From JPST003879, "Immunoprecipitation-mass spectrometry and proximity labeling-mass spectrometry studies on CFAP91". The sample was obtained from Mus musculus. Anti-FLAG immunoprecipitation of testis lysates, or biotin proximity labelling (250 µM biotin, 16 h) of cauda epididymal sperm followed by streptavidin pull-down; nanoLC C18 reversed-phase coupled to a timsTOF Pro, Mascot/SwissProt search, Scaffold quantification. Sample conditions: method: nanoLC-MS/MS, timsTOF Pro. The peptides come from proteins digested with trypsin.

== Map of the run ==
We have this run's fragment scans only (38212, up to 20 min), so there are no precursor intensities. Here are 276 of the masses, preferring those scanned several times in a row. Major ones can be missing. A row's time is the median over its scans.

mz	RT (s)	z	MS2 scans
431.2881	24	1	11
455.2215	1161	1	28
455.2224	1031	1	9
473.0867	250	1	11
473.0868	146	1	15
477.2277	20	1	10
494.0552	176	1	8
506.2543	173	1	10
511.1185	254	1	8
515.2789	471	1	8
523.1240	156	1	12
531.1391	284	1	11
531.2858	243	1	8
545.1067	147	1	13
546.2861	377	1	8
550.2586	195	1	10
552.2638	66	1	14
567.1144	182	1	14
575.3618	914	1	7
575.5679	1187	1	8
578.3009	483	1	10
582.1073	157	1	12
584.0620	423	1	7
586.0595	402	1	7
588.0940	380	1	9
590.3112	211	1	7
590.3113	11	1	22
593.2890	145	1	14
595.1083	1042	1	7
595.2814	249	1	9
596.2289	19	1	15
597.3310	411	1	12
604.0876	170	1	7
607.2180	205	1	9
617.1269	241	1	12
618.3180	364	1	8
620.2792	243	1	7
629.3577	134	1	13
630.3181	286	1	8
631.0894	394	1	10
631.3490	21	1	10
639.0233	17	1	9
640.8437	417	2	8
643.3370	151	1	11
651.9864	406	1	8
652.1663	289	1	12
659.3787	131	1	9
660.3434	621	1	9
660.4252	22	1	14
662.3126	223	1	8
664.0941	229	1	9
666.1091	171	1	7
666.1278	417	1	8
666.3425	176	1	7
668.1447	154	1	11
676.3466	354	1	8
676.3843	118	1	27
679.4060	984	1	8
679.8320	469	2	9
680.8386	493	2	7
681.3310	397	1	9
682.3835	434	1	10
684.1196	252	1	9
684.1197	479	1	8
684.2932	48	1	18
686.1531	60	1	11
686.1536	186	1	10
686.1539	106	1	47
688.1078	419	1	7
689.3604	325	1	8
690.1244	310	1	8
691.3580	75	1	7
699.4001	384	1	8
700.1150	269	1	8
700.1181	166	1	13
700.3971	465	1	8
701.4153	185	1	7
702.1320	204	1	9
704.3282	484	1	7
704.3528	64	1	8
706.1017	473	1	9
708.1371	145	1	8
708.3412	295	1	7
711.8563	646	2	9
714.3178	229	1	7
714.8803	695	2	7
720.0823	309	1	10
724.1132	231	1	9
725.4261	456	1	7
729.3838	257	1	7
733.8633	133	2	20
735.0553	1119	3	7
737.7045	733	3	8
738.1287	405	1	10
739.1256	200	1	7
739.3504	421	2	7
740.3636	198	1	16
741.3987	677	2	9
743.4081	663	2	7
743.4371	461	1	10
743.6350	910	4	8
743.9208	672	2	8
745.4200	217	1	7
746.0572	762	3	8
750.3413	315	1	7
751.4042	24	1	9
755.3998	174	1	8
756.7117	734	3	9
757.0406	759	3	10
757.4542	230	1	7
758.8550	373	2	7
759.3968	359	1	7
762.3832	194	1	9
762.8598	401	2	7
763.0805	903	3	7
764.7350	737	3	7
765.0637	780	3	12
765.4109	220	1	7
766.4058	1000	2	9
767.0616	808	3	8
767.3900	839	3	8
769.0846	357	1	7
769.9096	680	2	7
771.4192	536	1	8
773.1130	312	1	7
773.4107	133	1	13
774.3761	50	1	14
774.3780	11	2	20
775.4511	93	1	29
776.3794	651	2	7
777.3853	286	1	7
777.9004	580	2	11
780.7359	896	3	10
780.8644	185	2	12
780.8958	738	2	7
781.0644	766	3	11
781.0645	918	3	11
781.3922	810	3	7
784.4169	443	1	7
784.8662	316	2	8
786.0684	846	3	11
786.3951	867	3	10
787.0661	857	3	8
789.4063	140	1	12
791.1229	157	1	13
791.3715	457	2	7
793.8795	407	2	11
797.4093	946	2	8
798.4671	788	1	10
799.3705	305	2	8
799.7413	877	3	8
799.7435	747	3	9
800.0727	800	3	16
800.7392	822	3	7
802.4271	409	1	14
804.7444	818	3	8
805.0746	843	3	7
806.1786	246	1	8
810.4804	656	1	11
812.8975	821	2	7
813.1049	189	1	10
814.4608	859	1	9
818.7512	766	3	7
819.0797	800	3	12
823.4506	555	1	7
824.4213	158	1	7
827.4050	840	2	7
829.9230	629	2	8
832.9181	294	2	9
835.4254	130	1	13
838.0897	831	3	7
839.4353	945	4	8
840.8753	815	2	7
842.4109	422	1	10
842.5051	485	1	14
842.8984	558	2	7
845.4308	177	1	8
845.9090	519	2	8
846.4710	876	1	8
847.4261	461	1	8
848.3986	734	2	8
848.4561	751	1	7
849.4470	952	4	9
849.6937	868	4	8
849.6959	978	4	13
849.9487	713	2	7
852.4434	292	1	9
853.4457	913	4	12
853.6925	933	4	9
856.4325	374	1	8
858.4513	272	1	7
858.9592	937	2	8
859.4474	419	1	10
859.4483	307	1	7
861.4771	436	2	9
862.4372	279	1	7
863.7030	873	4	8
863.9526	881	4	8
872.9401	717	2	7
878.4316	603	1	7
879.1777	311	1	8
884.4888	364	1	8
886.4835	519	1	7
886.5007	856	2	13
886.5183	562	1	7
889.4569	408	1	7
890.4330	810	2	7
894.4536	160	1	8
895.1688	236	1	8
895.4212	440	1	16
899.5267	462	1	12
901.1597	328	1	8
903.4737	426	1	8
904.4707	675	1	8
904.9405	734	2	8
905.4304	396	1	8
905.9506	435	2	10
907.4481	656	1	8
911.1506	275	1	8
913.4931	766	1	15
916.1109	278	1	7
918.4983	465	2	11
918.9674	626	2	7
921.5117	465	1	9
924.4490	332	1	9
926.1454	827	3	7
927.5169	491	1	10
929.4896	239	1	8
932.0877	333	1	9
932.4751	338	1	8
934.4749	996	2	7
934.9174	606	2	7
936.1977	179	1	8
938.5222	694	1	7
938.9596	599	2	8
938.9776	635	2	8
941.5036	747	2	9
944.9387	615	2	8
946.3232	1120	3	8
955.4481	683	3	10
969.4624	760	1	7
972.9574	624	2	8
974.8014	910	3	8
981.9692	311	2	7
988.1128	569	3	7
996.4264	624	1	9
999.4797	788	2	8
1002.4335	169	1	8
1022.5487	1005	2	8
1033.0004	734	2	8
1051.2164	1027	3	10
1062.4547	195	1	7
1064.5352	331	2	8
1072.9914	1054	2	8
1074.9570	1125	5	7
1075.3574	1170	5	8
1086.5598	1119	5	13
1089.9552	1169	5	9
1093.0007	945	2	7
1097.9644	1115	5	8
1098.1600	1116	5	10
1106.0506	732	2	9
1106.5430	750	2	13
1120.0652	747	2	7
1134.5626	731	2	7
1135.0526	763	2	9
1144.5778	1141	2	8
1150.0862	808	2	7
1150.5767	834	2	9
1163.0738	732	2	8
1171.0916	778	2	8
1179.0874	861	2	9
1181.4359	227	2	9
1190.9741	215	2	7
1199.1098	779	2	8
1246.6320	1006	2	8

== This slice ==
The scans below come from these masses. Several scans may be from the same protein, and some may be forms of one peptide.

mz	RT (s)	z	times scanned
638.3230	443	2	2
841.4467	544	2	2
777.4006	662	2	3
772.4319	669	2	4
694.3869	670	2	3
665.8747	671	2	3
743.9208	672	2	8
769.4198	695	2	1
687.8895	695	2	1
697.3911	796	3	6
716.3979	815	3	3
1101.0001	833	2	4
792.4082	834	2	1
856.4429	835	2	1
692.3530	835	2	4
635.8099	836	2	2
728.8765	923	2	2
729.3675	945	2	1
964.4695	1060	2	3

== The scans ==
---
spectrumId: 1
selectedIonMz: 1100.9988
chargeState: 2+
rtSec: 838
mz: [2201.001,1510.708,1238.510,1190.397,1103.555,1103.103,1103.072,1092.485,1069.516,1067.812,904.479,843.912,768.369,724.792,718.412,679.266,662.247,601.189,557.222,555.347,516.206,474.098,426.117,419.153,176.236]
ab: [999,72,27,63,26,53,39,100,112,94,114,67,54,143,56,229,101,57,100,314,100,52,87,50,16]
Match: TDQGNYPTC[Carbamidomethyl]M[Oxidation]IWYPPLTK
Confidence: very likely
Protein: Cilia- and flagella-associated protein 251 (Cfap251, E9Q743)
Peak annotations: 516.206 is b5 | 555.347 is y5 | 662.247 is b6-NH3 | 679.266 is b6 | 718.412 is y6 | 904.479 is y7 | 1092.485 is prec-NH3^2 | 2201.001 is prec

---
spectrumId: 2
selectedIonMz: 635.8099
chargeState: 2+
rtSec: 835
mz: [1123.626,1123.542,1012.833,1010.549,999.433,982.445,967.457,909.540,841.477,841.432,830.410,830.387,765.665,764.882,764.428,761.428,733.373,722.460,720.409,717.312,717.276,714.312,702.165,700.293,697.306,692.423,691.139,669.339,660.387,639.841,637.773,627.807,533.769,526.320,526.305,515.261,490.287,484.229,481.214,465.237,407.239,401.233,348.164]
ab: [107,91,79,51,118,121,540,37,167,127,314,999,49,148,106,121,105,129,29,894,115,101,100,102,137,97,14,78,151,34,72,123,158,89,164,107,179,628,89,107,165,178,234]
Match: FGVHLDSNEPR
Confidence: near certain
Protein: Cilia- and flagella-associated protein 251 (Cfap251, E9Q743)
Peak annotations: 407.239 is internal-GVHL | 484.229 is y8^2 | 515.261 is y4 | 533.769 is y9^2 | 669.339 is b6 | 700.293 is y6-NH3 | 717.312 is y6 | 830.410 is y7 | 967.457 is y8 | 982.445 is b9-NH3 | 1123.542 is y10

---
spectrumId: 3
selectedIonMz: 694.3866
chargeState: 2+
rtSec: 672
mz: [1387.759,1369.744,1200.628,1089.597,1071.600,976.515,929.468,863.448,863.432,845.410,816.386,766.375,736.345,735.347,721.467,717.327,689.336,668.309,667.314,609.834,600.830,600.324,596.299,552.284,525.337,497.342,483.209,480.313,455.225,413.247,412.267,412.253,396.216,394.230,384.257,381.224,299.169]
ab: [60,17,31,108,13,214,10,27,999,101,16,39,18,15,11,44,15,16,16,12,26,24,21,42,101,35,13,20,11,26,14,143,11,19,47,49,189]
Match: GLQILPVDGNPHK
Confidence: near certain
Protein: Cilia- and flagella-associated protein 251 (Cfap251, E9Q743)
Peak annotations: 299.169 is b3 | 381.224 is y3 | 384.257 is a4 | 412.253 is b4 | 497.342 is a5 | 525.337 is b5 | 552.284 is y5 | 600.324 is y11-H2O^2 | 600.830 is y11-NH3^2 | 667.314 is y6 | 721.467 is b7 | 766.375 is y7 | 845.410 is y8-H2O | 863.432 is y8 | 976.515 is y9 | 1071.600 is y10-H2O | 1089.597 is y10 | 1200.628 is y11-NH3 | 1387.759 is prec

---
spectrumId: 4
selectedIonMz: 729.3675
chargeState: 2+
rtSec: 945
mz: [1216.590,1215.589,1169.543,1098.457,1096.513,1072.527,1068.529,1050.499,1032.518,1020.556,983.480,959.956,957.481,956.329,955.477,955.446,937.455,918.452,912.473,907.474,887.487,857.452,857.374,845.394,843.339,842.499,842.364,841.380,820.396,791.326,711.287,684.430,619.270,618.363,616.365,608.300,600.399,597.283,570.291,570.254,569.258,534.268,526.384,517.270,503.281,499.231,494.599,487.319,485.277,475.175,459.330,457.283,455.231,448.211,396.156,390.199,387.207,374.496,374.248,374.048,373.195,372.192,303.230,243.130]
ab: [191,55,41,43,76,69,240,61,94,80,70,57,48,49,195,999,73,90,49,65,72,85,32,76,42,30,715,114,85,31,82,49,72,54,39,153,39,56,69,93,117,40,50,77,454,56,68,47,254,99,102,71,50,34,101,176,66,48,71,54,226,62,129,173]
Match: ELFLLIC[Carbamidomethyl]N[Deamidated]SGYK
Confidence: likely
Protein: Cilia- and flagella-associated protein 251 (Cfap251, E9Q743), if the peptide is right
Peak annotations: 243.130 is b2 | 372.192 is b3-H2O | 390.199 is b3 | 485.277 is b4-H2O | 503.281 is b4 | 569.258 is y5 | 608.300 is y10^2 | 616.365 is b5 | 842.364 is y7 | 955.446 is y8 | 1068.529 is y9 | 1215.589 is y10

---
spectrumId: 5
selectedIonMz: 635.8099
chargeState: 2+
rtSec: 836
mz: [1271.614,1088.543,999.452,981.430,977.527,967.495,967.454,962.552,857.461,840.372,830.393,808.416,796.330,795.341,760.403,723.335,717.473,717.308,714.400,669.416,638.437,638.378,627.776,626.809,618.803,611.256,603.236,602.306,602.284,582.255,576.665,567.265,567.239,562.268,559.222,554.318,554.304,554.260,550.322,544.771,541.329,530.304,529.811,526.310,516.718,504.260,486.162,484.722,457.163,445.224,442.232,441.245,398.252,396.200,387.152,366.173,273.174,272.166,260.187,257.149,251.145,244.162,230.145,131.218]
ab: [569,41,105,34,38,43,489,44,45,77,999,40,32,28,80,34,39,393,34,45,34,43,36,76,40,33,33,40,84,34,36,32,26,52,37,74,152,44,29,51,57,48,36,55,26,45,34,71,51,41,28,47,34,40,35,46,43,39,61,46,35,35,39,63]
Same precursor as scan 2 and at about the same time. The peaks in common include that scan's y6, y7 and y8.
Match: FGVHLDSNEPR
Confidence: near certain
Protein: Cilia- and flagella-associated protein 251 (Cfap251, E9Q743)
Peak annotations: 272.166 is y2 | 366.173 is internal-HLD | 526.310 is a5 | 554.304 is b5 | 562.268 is y10^2 | 602.284 is y5 | 626.809 is prec-H2O^2 | 717.308 is y6 | 830.393 is y7 | 967.454 is y8 | 981.430 is b9-H2O | 999.452 is b9

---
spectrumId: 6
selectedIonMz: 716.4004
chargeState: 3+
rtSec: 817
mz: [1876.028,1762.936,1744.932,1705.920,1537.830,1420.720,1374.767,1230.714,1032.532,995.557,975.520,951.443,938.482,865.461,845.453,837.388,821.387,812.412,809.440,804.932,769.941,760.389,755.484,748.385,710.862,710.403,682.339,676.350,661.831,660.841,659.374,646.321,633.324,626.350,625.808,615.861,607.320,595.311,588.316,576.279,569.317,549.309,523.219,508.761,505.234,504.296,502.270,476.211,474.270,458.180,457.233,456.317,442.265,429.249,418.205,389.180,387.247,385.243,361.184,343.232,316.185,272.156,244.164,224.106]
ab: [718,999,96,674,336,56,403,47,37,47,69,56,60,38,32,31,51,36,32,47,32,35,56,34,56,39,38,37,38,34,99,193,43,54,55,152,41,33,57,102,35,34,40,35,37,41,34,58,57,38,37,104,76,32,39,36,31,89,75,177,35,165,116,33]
Match: [Carbamidomethyl]-TLLGPAYGSPIEHAQVLPVK
Confidence: likely
Protein: Cilia- and flagella-associated protein 251 (Cfap251, E9Q743), if the peptide is right
Peak annotations: 244.164 is a2 | 272.156 is b2 | 343.232 is y3 | 385.243 is b3 | 389.180 is internal-GPAY | 442.265 is b4 | 456.317 is y4 | 476.211 is internal-PAYGS | 588.316 is y17^3 | 615.861 is y11^2 | 659.374 is y12^2 | 710.403 is prec-H2O^3 | 804.932 is y15^2 | 1230.714 is y11 | 1374.767 is y13 | 1537.830 is y14 | 1705.920 is y16 | 1744.932 is y17-H2O | 1762.936 is y17 | 1876.028 is y18

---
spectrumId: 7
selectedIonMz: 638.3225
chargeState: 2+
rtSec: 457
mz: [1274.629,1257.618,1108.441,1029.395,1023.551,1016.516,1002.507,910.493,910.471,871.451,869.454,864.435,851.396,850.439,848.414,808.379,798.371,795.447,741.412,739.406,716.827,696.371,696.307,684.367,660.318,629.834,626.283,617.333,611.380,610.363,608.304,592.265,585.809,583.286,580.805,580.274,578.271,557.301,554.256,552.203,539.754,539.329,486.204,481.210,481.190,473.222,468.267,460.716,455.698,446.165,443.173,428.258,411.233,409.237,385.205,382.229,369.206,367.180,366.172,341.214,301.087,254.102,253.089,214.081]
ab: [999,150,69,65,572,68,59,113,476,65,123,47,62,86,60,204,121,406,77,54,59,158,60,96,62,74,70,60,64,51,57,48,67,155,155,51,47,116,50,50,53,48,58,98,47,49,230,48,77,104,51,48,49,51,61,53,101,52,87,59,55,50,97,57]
Match: DHLDVLDVH[Carbamidomethyl]R
Confidence: likely
Protein: Cilia- and flagella-associated protein 251 (Cfap251, E9Q743), if the peptide is right
Peak annotations: 253.089 is b2 | 366.172 is b3 | 369.206 is y2 | 468.267 is y3 | 481.210 is b4 | 580.274 is b5 | 580.805 is y9^2 | 583.286 is y4 | 696.371 is y5 | 795.447 is y6 | 808.379 is b7 | 910.471 is y7 | 1023.551 is y8

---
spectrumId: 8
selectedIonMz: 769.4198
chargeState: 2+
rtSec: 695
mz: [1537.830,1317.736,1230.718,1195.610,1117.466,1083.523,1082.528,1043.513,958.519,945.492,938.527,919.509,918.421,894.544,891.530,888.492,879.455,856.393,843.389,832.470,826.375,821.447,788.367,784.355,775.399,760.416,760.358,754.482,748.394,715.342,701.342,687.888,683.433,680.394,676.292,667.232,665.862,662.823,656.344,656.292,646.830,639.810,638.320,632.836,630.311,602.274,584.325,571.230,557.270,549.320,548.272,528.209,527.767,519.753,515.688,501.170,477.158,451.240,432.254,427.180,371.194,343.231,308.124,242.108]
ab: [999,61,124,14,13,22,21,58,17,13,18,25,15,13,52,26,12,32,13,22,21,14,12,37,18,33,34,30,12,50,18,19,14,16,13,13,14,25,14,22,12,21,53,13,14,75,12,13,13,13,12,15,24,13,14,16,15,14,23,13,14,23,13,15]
Match: YGSPIEHAQVLPVK
Confidence: near certain
Protein: Cilia- and flagella-associated protein 251 (Cfap251, E9Q743)
Peak annotations: 308.124 is b3 | 343.231 is y3 | 638.320 is b12-NH3^2 | 646.830 is b12^2 | 683.433 is y6 | 687.888 is y13^2 | 754.482 is y7 | 760.416 is prec-H2O^2 | 784.355 is b7 | 891.530 is y8 | 1082.528 is b10 | 1083.523 is b10 M+1 | 1195.610 is b11 | 1230.718 is y11 | 1317.736 is y12 | 1537.830 is prec

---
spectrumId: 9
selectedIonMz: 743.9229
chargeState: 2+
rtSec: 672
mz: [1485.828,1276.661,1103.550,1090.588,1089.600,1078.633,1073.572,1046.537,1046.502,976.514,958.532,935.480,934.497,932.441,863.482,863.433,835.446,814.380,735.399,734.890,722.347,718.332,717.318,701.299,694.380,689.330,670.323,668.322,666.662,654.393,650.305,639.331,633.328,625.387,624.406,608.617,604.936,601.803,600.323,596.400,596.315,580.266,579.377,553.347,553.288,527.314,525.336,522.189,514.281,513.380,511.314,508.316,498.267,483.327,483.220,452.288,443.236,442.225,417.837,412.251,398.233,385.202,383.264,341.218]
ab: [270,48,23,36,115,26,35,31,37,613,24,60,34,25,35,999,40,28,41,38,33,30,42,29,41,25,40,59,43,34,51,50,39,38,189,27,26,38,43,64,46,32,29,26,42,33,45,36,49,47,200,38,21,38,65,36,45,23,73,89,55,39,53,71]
Against scan 3, this peptide measures about 99.07 Da heavier. The peaks in common include scan 3's y8, y9 and y10. Moved by the same mass: scan 3's b3 to 398.233 (b4 here), b4 to 511.314 (b5 here), b5 to 624.406 (b6 here).
Match: VGLQILPVDGNPHK
Confidence: very likely
Protein: Cilia- and flagella-associated protein 251 (Cfap251, E9Q743)
Peak annotations: 398.233 is b4 | 412.251 is internal-GLQI | 483.327 is a5 | 511.314 is b5 | 580.266 is internal-PVDGNP | 600.323 is y11-H2O^2 | 624.406 is b6 | 694.380 is y13^2 | 735.399 is prec-NH3^2 | 863.433 is y8 | 976.514 is y9 | 1089.600 is y10

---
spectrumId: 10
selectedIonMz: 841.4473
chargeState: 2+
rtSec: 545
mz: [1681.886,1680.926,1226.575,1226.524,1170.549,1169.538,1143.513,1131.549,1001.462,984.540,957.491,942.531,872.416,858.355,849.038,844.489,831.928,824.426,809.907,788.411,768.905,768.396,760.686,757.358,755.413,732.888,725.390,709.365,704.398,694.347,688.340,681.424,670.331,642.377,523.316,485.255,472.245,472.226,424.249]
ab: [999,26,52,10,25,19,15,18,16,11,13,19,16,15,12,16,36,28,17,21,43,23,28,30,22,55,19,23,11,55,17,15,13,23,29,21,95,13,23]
Match: KTLLGPAYGSPIEHAQ
Confidence: very likely
Protein: Cilia- and flagella-associated protein 251 (Cfap251, E9Q743)
Peak annotations: 670.331 is y13^2 | 681.424 is b7 | 694.347 is y6 | 732.888 is b14^2 | 768.396 is y15-H2O^2 | 844.489 is b8 | 1001.462 is y9 | 1169.538 is y11 | 1170.549 is y11 M+1 | 1226.575 is y12 | 1681.886 is prec

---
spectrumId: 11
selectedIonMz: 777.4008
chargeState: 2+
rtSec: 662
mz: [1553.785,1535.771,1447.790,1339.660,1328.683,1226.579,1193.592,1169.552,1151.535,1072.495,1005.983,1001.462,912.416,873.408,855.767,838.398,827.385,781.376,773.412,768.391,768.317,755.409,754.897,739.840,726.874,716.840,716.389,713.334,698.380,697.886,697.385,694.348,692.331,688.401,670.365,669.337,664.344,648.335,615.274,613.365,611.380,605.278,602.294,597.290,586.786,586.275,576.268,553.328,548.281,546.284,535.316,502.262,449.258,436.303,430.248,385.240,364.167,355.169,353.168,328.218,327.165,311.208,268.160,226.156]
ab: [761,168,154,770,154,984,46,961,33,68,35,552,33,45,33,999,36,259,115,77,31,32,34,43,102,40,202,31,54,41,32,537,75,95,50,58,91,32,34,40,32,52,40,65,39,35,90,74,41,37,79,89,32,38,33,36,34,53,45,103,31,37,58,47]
Relative to scan 10, the neutral mass is about 128.09 Da lighter. Recurring here: scan 10's y6, y9, y11 and y12. Moved by the same mass: that scan's b7 to 553.328 (b6 here), b8 to 716.389 (b7 here).
Match: TLLGPAYGSPIEHAQ
Confidence: near certain
Protein: Cilia- and flagella-associated protein 251 (Cfap251, E9Q743)
Peak annotations: 328.218 is b3 | 355.169 is y3 | 385.240 is b4 | 535.316 is b6-H2O | 548.281 is internal-PIEHA | 553.328 is b6 | 576.268 is y11-H2O^2 | 597.290 is y5 | 605.278 is y12-NH3^2 | 688.401 is a7 | 694.348 is y6 | 698.380 is b7-H2O | 716.389 is b7 | 726.874 is y14^2 | 755.409 is b8-H2O | 768.391 is prec-H2O^2 | 773.412 is b8 | 781.376 is y7 | 838.398 is y8 | 1001.462 is y9 | 1072.495 is y10 | 1151.535 is y11-H2O | 1169.552 is y11 | 1226.579 is y12 | 1339.660 is y13 | 1553.785 is prec

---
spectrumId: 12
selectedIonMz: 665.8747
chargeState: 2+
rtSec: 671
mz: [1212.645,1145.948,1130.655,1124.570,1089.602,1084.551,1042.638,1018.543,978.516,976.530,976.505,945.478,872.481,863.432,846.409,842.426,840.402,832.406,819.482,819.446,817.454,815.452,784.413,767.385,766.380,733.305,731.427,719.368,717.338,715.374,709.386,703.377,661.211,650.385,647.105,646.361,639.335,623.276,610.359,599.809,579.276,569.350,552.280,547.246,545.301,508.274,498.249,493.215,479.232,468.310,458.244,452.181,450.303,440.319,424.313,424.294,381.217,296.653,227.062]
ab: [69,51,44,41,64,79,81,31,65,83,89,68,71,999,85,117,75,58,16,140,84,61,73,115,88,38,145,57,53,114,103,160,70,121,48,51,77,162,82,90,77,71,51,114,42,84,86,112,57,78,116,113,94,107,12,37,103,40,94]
Relative to scan 3, the neutral mass is about 57.02 Da lighter. The peaks in common include that scan's y3, y5, y7, y8, y9 and y10. Moved by the same mass: scan 3's b5 to 468.310 (b4 here).
Match: LQILPVDGNPHK
Confidence: near certain
Protein: Cilia- and flagella-associated protein 251 (Cfap251, E9Q743)
Peak annotations: 381.217 is y3 | 440.319 is a4 | 450.303 is b4-H2O | 468.310 is b4 | 545.301 is y10^2 | 552.280 is y5 | 766.380 is y7 | 819.446 is b8-NH3 | 846.409 is y8-NH3 | 863.432 is y8 | 976.530 is y9 | 1089.602 is y10

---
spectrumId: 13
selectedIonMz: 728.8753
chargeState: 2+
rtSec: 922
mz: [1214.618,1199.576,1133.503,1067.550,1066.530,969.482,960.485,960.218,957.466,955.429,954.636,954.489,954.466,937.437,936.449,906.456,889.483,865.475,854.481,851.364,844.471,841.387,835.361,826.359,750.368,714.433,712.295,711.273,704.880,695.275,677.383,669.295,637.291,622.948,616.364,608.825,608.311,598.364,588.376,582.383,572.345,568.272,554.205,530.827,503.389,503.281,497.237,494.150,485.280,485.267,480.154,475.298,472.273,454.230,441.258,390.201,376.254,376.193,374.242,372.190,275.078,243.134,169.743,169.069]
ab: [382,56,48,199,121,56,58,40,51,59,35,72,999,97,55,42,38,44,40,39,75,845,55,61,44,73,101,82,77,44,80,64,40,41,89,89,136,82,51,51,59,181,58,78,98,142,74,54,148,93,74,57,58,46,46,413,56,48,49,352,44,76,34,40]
Match: ELFLLIC[Carbamidomethyl]NSGYK
Confidence: near certain
Protein: Cilia- and flagella-associated protein 251 (Cfap251, E9Q743)
Peak annotations: 243.134 is b2 | 275.078 is internal-C[Carbamidomethyl]N | 372.190 is b3-H2O | 374.242 is internal-LFL | 390.201 is b3 | 454.230 is y4 | 485.280 is b4-H2O | 503.281 is b4 | 568.272 is y5 | 588.376 is a5 | 598.364 is b5-H2O | 616.364 is b5 | 711.273 is y6-NH3 | 841.387 is y7 | 889.483 is b7 | 936.449 is y8-H2O | 937.437 is y8-NH3 | 954.466 is y8 | 1067.550 is y9 | 1214.618 is y10

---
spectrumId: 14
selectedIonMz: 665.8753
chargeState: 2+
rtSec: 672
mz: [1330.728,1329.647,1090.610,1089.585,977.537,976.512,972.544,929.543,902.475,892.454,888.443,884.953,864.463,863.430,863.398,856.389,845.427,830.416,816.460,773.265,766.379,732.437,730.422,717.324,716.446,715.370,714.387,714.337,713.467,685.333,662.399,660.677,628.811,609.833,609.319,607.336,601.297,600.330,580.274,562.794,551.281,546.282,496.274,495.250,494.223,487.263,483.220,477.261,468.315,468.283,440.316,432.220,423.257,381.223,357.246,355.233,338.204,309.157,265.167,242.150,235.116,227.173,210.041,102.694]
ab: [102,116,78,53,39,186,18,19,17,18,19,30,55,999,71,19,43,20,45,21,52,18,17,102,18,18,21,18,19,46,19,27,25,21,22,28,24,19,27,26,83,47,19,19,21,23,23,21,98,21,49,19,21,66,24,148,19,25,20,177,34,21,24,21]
Same precursor as scan 12 and at about the same time. Shared peaks include scan 12's b4, y3, y7, y8, y9 and y10.
Match: LQILPVDGNPHK
Confidence: very likely
Protein: Cilia- and flagella-associated protein 251 (Cfap251, E9Q743)
Peak annotations: 227.173 is internal-IL | 235.116 is internal-PH | 242.150 is b2 | 338.204 is b3-NH3 | 355.233 is b3 | 381.223 is y3 | 432.220 is y8^2 | 468.315 is b4 | 483.220 is internal-PVDGN | 600.330 is y11-H2O^2 | 766.379 is y7 | 845.427 is y8-H2O | 863.430 is y8 | 976.512 is y9 | 1089.585 is y10

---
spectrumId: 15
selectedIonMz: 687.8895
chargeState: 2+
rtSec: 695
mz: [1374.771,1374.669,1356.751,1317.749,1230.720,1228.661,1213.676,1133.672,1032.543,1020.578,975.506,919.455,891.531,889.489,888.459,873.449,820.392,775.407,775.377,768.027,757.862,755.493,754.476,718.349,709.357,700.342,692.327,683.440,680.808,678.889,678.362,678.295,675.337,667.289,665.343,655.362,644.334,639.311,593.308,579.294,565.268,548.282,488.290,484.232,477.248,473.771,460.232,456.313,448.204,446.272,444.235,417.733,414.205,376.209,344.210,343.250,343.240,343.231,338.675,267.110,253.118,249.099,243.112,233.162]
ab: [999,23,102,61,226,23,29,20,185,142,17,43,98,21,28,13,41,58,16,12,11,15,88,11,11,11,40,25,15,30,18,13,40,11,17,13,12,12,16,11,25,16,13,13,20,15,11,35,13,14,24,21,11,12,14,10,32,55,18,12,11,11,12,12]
Against scan 8, this peptide measures about 163.06 Da lighter. Shared peaks include scan 8's y3, y6, y7, y8, y11 and y12. Shifted by that mass: that scan's b10 to 919.455 (b9 here), b11 to 1032.543 (b10 here).
Match: GSPIEHAQVLPVK
Confidence: near certain
Protein: Cilia- and flagella-associated protein 251 (Cfap251, E9Q743)
Peak annotations: 343.231 is y3 | 446.272 is y8^2 | 456.313 is y4 | 460.232 is b9^2 | 484.232 is b5 | 548.282 is internal-PIEHA | 678.889 is prec-H2O^2 | 683.440 is y6 | 692.327 is b7 | 754.476 is y7 | 820.392 is b8 | 891.531 is y8 | 919.455 is b9 | 1020.578 is y9 | 1032.543 is b10 | 1133.672 is y10 | 1213.676 is y11-NH3 | 1228.661 is b12 | 1230.720 is y11 | 1317.749 is y12 | 1374.771 is prec

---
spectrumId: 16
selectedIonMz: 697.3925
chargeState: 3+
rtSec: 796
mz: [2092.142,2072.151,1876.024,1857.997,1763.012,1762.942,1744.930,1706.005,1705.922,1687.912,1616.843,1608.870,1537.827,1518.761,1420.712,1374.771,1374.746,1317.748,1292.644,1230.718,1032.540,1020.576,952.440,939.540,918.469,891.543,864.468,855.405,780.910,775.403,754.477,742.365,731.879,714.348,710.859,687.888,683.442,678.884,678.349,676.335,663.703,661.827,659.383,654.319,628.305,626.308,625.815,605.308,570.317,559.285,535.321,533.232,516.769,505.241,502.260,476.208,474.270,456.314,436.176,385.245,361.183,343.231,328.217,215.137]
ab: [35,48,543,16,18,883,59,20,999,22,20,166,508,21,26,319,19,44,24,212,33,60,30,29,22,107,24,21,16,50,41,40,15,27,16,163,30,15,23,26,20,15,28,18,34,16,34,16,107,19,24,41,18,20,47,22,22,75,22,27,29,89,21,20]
Against scan 11, this peptide measures about 536.37 Da heavier. Shared peaks include scan 11's b3 and b4. Shifted by that mass: scan 11's y3 to 891.543 (y8 here), y6 to 1230.718 (y11 here), y7 to 1317.748 (y12 here), y8 to 1374.771 (y13 here), y9 to 1537.827 (y14 here).
Match: TLLGPAYGSPIEHAQVLPVK
Confidence: near certain
Protein: Cilia- and flagella-associated protein 251 (Cfap251, E9Q743)
Peak annotations: 215.137 is b2 | 328.217 is b3 | 343.231 is y3 | 385.245 is b4 | 456.314 is y4 | 535.321 is b6-H2O | 659.383 is y12^2 | 663.703 is y19^3 | 676.335 is internal-PIEHAQ | 678.884 is y13-H2O^2 | 683.442 is y6 | 687.888 is y13^2 | 754.477 is y7 | 891.543 is y8 | 1020.576 is y9 | 1230.718 is y11 | 1317.748 is y12 | 1374.771 is y13 | 1518.761 is b15-NH3 | 1537.827 is y14 | 1608.870 is y15 | 1616.843 is b16-H2O | 1687.912 is y16-H2O | 1705.922 is y16 | 1744.930 is y17-H2O | 1762.942 is y17 | 1857.997 is y18-H2O | 1876.024 is y18

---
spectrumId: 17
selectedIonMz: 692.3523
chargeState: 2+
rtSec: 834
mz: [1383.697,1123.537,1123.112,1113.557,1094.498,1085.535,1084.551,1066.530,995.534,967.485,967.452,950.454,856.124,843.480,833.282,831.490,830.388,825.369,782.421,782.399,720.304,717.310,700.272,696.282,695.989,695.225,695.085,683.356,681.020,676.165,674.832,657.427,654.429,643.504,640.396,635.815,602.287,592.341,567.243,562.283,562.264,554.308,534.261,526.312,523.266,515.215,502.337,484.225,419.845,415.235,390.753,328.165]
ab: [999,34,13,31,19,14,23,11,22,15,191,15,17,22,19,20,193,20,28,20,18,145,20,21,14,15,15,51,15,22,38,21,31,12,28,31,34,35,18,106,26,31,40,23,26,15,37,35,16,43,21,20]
Against scan 2, the neutral mass is about 113.08 Da heavier. The peaks in common include that scan's y6, y8, y8^2 and y10. Shifted by that mass: scan 2's b6 to 782.421 (b7 here).
Match: LFGVHLDSNEPR
Confidence: near certain
Protein: Cilia- and flagella-associated protein 251 (Cfap251, E9Q743)
Peak annotations: 484.225 is y8^2 | 526.312 is a5 | 554.308 is b5 | 562.283 is y10^2 | 602.287 is y5 | 635.815 is y11^2 | 683.356 is prec-H2O^2 | 717.310 is y6 | 782.421 is b7 | 830.388 is y7 | 967.452 is y8 | 1066.530 is y9 | 1123.537 is y10 | 1383.697 is prec

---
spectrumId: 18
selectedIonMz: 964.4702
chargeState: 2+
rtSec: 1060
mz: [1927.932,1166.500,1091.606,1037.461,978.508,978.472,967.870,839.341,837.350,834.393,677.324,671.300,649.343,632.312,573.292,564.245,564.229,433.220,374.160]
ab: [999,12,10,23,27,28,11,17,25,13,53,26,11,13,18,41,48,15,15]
Match: [Gln->pyro-Glu]-QVSEHIC[Carbamidomethyl]LSELPFVMR
Confidence: very likely
Protein: Cilia- and flagella-associated protein 251 (Cfap251, E9Q743)
Peak annotations: 564.245 is b5 | 632.312 is y5-NH3 | 649.343 is y5 | 677.324 is b6 | 837.350 is b7 | 978.508 is y8 | 1037.461 is b9 | 1091.606 is y9 | 1166.500 is b10 | 1927.932 is prec

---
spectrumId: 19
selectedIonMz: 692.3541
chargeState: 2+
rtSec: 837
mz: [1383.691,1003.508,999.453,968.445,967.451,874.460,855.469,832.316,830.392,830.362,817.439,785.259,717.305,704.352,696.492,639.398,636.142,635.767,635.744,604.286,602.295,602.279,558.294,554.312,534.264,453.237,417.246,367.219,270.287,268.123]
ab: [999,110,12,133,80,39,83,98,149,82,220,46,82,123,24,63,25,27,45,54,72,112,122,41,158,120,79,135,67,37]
Same precursor as scan 17 and at about the same time. The peaks in common include that scan's b5, y5, y6, y7 and y8.
Match: LFGVHLDSNEPR
Confidence: very likely
Protein: Cilia- and flagella-associated protein 251 (Cfap251, E9Q743)
Peak annotations: 417.246 is b4 | 554.312 is b5 | 602.295 is y5 | 717.305 is y6 | 830.392 is y7 | 967.451 is y8 | 1383.691 is prec

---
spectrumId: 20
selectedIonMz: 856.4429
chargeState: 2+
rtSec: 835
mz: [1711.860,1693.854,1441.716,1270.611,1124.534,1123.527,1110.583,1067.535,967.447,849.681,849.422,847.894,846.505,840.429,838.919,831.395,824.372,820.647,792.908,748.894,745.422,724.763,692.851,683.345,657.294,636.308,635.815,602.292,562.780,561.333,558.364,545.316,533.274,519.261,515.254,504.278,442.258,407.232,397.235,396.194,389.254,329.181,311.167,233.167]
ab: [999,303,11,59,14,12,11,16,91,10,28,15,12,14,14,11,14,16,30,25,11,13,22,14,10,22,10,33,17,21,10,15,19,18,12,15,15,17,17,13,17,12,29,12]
Compared with scan 19, this peptide measures about 328.18 Da heavier. Recurring here: that scan's y5 and y8. Shifted by that mass: scan 19's b4 to 745.422 (b7 here).
Match: QSLLFGVHLDSNEPR
Confidence: near certain
Protein: Cilia- and flagella-associated protein 251 (Cfap251, E9Q743)
Peak annotations: 311.167 is b3-H2O | 329.181 is b3 | 442.258 is b4 | 515.254 is y4 | 602.292 is y5 | 635.815 is y11^2 | 683.345 is y12-H2O^2 | 745.422 is b7 | 748.894 is y13^2 | 967.447 is y8 | 1110.583 is b10 | 1123.527 is y10 | 1124.534 is y10 M+1 | 1270.611 is y11 | 1711.860 is prec

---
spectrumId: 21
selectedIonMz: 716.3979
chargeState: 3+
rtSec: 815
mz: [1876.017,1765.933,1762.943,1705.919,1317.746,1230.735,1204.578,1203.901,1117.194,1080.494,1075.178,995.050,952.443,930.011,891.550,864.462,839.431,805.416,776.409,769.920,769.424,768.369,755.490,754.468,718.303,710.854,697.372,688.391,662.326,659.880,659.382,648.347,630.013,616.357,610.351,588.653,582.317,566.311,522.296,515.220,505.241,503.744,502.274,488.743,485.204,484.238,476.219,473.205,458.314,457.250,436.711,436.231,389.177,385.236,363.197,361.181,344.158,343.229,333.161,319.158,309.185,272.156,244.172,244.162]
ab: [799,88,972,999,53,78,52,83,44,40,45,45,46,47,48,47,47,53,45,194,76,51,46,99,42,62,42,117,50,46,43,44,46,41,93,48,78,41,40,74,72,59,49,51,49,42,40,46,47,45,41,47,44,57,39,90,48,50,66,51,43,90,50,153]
Against scan 16, the neutral mass is about 57.02 Da heavier. The peaks in common include scan 16's y7, y8, y11, y12, y12^2, y16, y17 and y18. Shifted by that mass: that scan's b2 to 272.156.
Match: [Carbamidomethyl]-TLLGPAYGSPIEHAQVLPVK
Confidence: very likely
Protein: Cilia- and flagella-associated protein 251 (Cfap251, E9Q743)
Peak annotations: 244.162 is a2 | 272.156 is b2 | 343.229 is y3 | 389.177 is internal-GPAY | 436.231 is internal-HAQV | 502.274 is y9-NH3^2 | 610.351 is b6 | 659.382 is y12^2 | 659.880 is y12^2 M+1 | 697.372 is b13^2 | 754.468 is y7 | 769.424 is y14^2 | 891.550 is y8 | 930.011 is y18-NH3^2 | 995.050 is y19^2 | 1230.735 is y11 | 1317.746 is y12 | 1705.919 is y16 | 1762.943 is y17 | 1876.017 is y18

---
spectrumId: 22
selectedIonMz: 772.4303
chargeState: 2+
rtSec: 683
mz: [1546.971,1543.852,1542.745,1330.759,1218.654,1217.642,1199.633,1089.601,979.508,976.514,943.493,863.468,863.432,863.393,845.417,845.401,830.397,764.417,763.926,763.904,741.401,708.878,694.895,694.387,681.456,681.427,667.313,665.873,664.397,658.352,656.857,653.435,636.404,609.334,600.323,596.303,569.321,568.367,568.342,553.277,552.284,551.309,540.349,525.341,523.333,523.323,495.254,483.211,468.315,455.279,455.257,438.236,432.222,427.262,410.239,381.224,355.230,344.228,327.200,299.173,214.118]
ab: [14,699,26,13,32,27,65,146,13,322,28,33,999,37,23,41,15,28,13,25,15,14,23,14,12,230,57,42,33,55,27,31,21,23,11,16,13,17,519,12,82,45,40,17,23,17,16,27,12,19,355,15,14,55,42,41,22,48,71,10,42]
Compared with scan 9, the neutral mass is about 57.01 Da heavier. Recurring here: that scan's y8, y9, y10 and y13^2. Shifted by that mass: scan 9's b4 to 455.257, b5 to 568.342, b6 to 681.427.
Match: [Carbamidomethyl]-VGLQILPVDGNPHK
Confidence: very likely
Protein: Cilia- and flagella-associated protein 251 (Cfap251, E9Q743)
Peak annotations: 214.118 is b2 | 299.173 is internal-GLQ | 327.200 is b3 | 355.230 is internal-LQI | 381.224 is y3 | 427.262 is a4 | 432.222 is y8^2 | 438.236 is b4-NH3 | 455.257 is b4 | 468.315 is internal-LQIL | 540.349 is a5 | 551.309 is b5-NH3 | 552.284 is y5 | 568.342 is b5 | 600.323 is y11-H2O^2 | 609.334 is y11^2 | 653.435 is a6 | 664.397 is b6-NH3 | 665.873 is y12^2 | 667.313 is y6 | 681.427 is b6 | 694.387 is y13^2 | 763.926 is prec-NH3^2 | 845.417 is y8-H2O | 863.432 is y8 | 976.514 is y9 | 1089.601 is y10 | 1199.633 is y11-H2O | 1217.642 is y11 | 1218.654 is y11 M+1 | 1330.759 is y12 | 1543.852 is prec

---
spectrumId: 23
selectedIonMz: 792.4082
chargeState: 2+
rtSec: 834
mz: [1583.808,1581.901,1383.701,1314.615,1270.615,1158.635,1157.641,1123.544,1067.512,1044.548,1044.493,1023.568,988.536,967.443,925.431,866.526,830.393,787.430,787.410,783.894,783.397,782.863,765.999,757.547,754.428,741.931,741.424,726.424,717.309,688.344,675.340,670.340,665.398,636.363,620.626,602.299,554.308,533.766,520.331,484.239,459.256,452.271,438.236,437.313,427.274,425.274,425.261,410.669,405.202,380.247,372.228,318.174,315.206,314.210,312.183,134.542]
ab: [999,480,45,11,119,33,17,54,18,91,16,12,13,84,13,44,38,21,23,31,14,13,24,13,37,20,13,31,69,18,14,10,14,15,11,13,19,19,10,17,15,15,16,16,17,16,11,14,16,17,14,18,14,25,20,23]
Against scan 20, the neutral mass is about 128.07 Da lighter. Recurring here: scan 20's y5, y8, y10 and y11.
Match: SLLFGVHLDSNEPR
Confidence: near certain
Protein: Cilia- and flagella-associated protein 251 (Cfap251, E9Q743)
Peak annotations: 314.210 is b3 | 484.239 is y8^2 | 533.766 is y9^2 | 602.299 is y5 | 717.309 is y6 | 726.424 is a7 | 754.428 is b7 | 783.397 is prec-H2O^2 | 783.894 is prec-NH3^2 | 830.393 is y7 | 967.443 is y8 | 1123.544 is y10 | 1270.615 is y11 | 1383.701 is y12 | 1583.808 is prec

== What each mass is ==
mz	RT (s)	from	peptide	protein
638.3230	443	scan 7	DHLDVLDVH[Carbamidomethyl]R (uncertain)	Cfap251, if the peptide is right
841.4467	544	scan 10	KTLLGPAYGSPIEHAQ	Cfap251
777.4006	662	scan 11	TLLGPAYGSPIEHAQ	Cfap251
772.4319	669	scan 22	[Carbamidomethyl]-VGLQILPVDGNPHK	Cfap251
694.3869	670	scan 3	GLQILPVDGNPHK	Cfap251
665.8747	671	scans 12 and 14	LQILPVDGNPHK	Cfap251
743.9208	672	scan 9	VGLQILPVDGNPHK	Cfap251
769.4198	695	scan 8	YGSPIEHAQVLPVK	Cfap251
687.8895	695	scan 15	GSPIEHAQVLPVK	Cfap251
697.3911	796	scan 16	TLLGPAYGSPIEHAQVLPVK	Cfap251
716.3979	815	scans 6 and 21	[Carbamidomethyl]-TLLGPAYGSPIEHAQVLPVK	Cfap251
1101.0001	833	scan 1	TDQGNYPTC[Carbamidomethyl]M[Oxidation]IWYPPLTK	Cfap251
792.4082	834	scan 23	SLLFGVHLDSNEPR	Cfap251
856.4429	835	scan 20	QSLLFGVHLDSNEPR	Cfap251
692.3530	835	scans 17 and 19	LFGVHLDSNEPR	Cfap251
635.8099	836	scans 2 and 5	FGVHLDSNEPR	Cfap251
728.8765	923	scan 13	ELFLLIC[Carbamidomethyl]NSGYK	Cfap251
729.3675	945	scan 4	ELFLLIC[Carbamidomethyl]N[Deamidated]SGYK (uncertain)	Cfap251, if the peptide is right
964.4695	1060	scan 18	[Gln->pyro-Glu]-QVSEHIC[Carbamidomethyl]LSELPFVMR	Cfap251

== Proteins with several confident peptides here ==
- Scans 1, 2, 3, 5, 8, 9, 10, 11, 12, 13, 14, 15, 16, 17, 18, 19, 20, 21, 22 and 23: 15 peptides of Cilia- and flagella-associated protein 251 (Cfap251, E9Q743). These scans cover residues 895-909, 940-969, 982-1002, 1020-1033 and 1127-1142 of its 1299 residues. Scans 4, 6 and 7 may belong here too.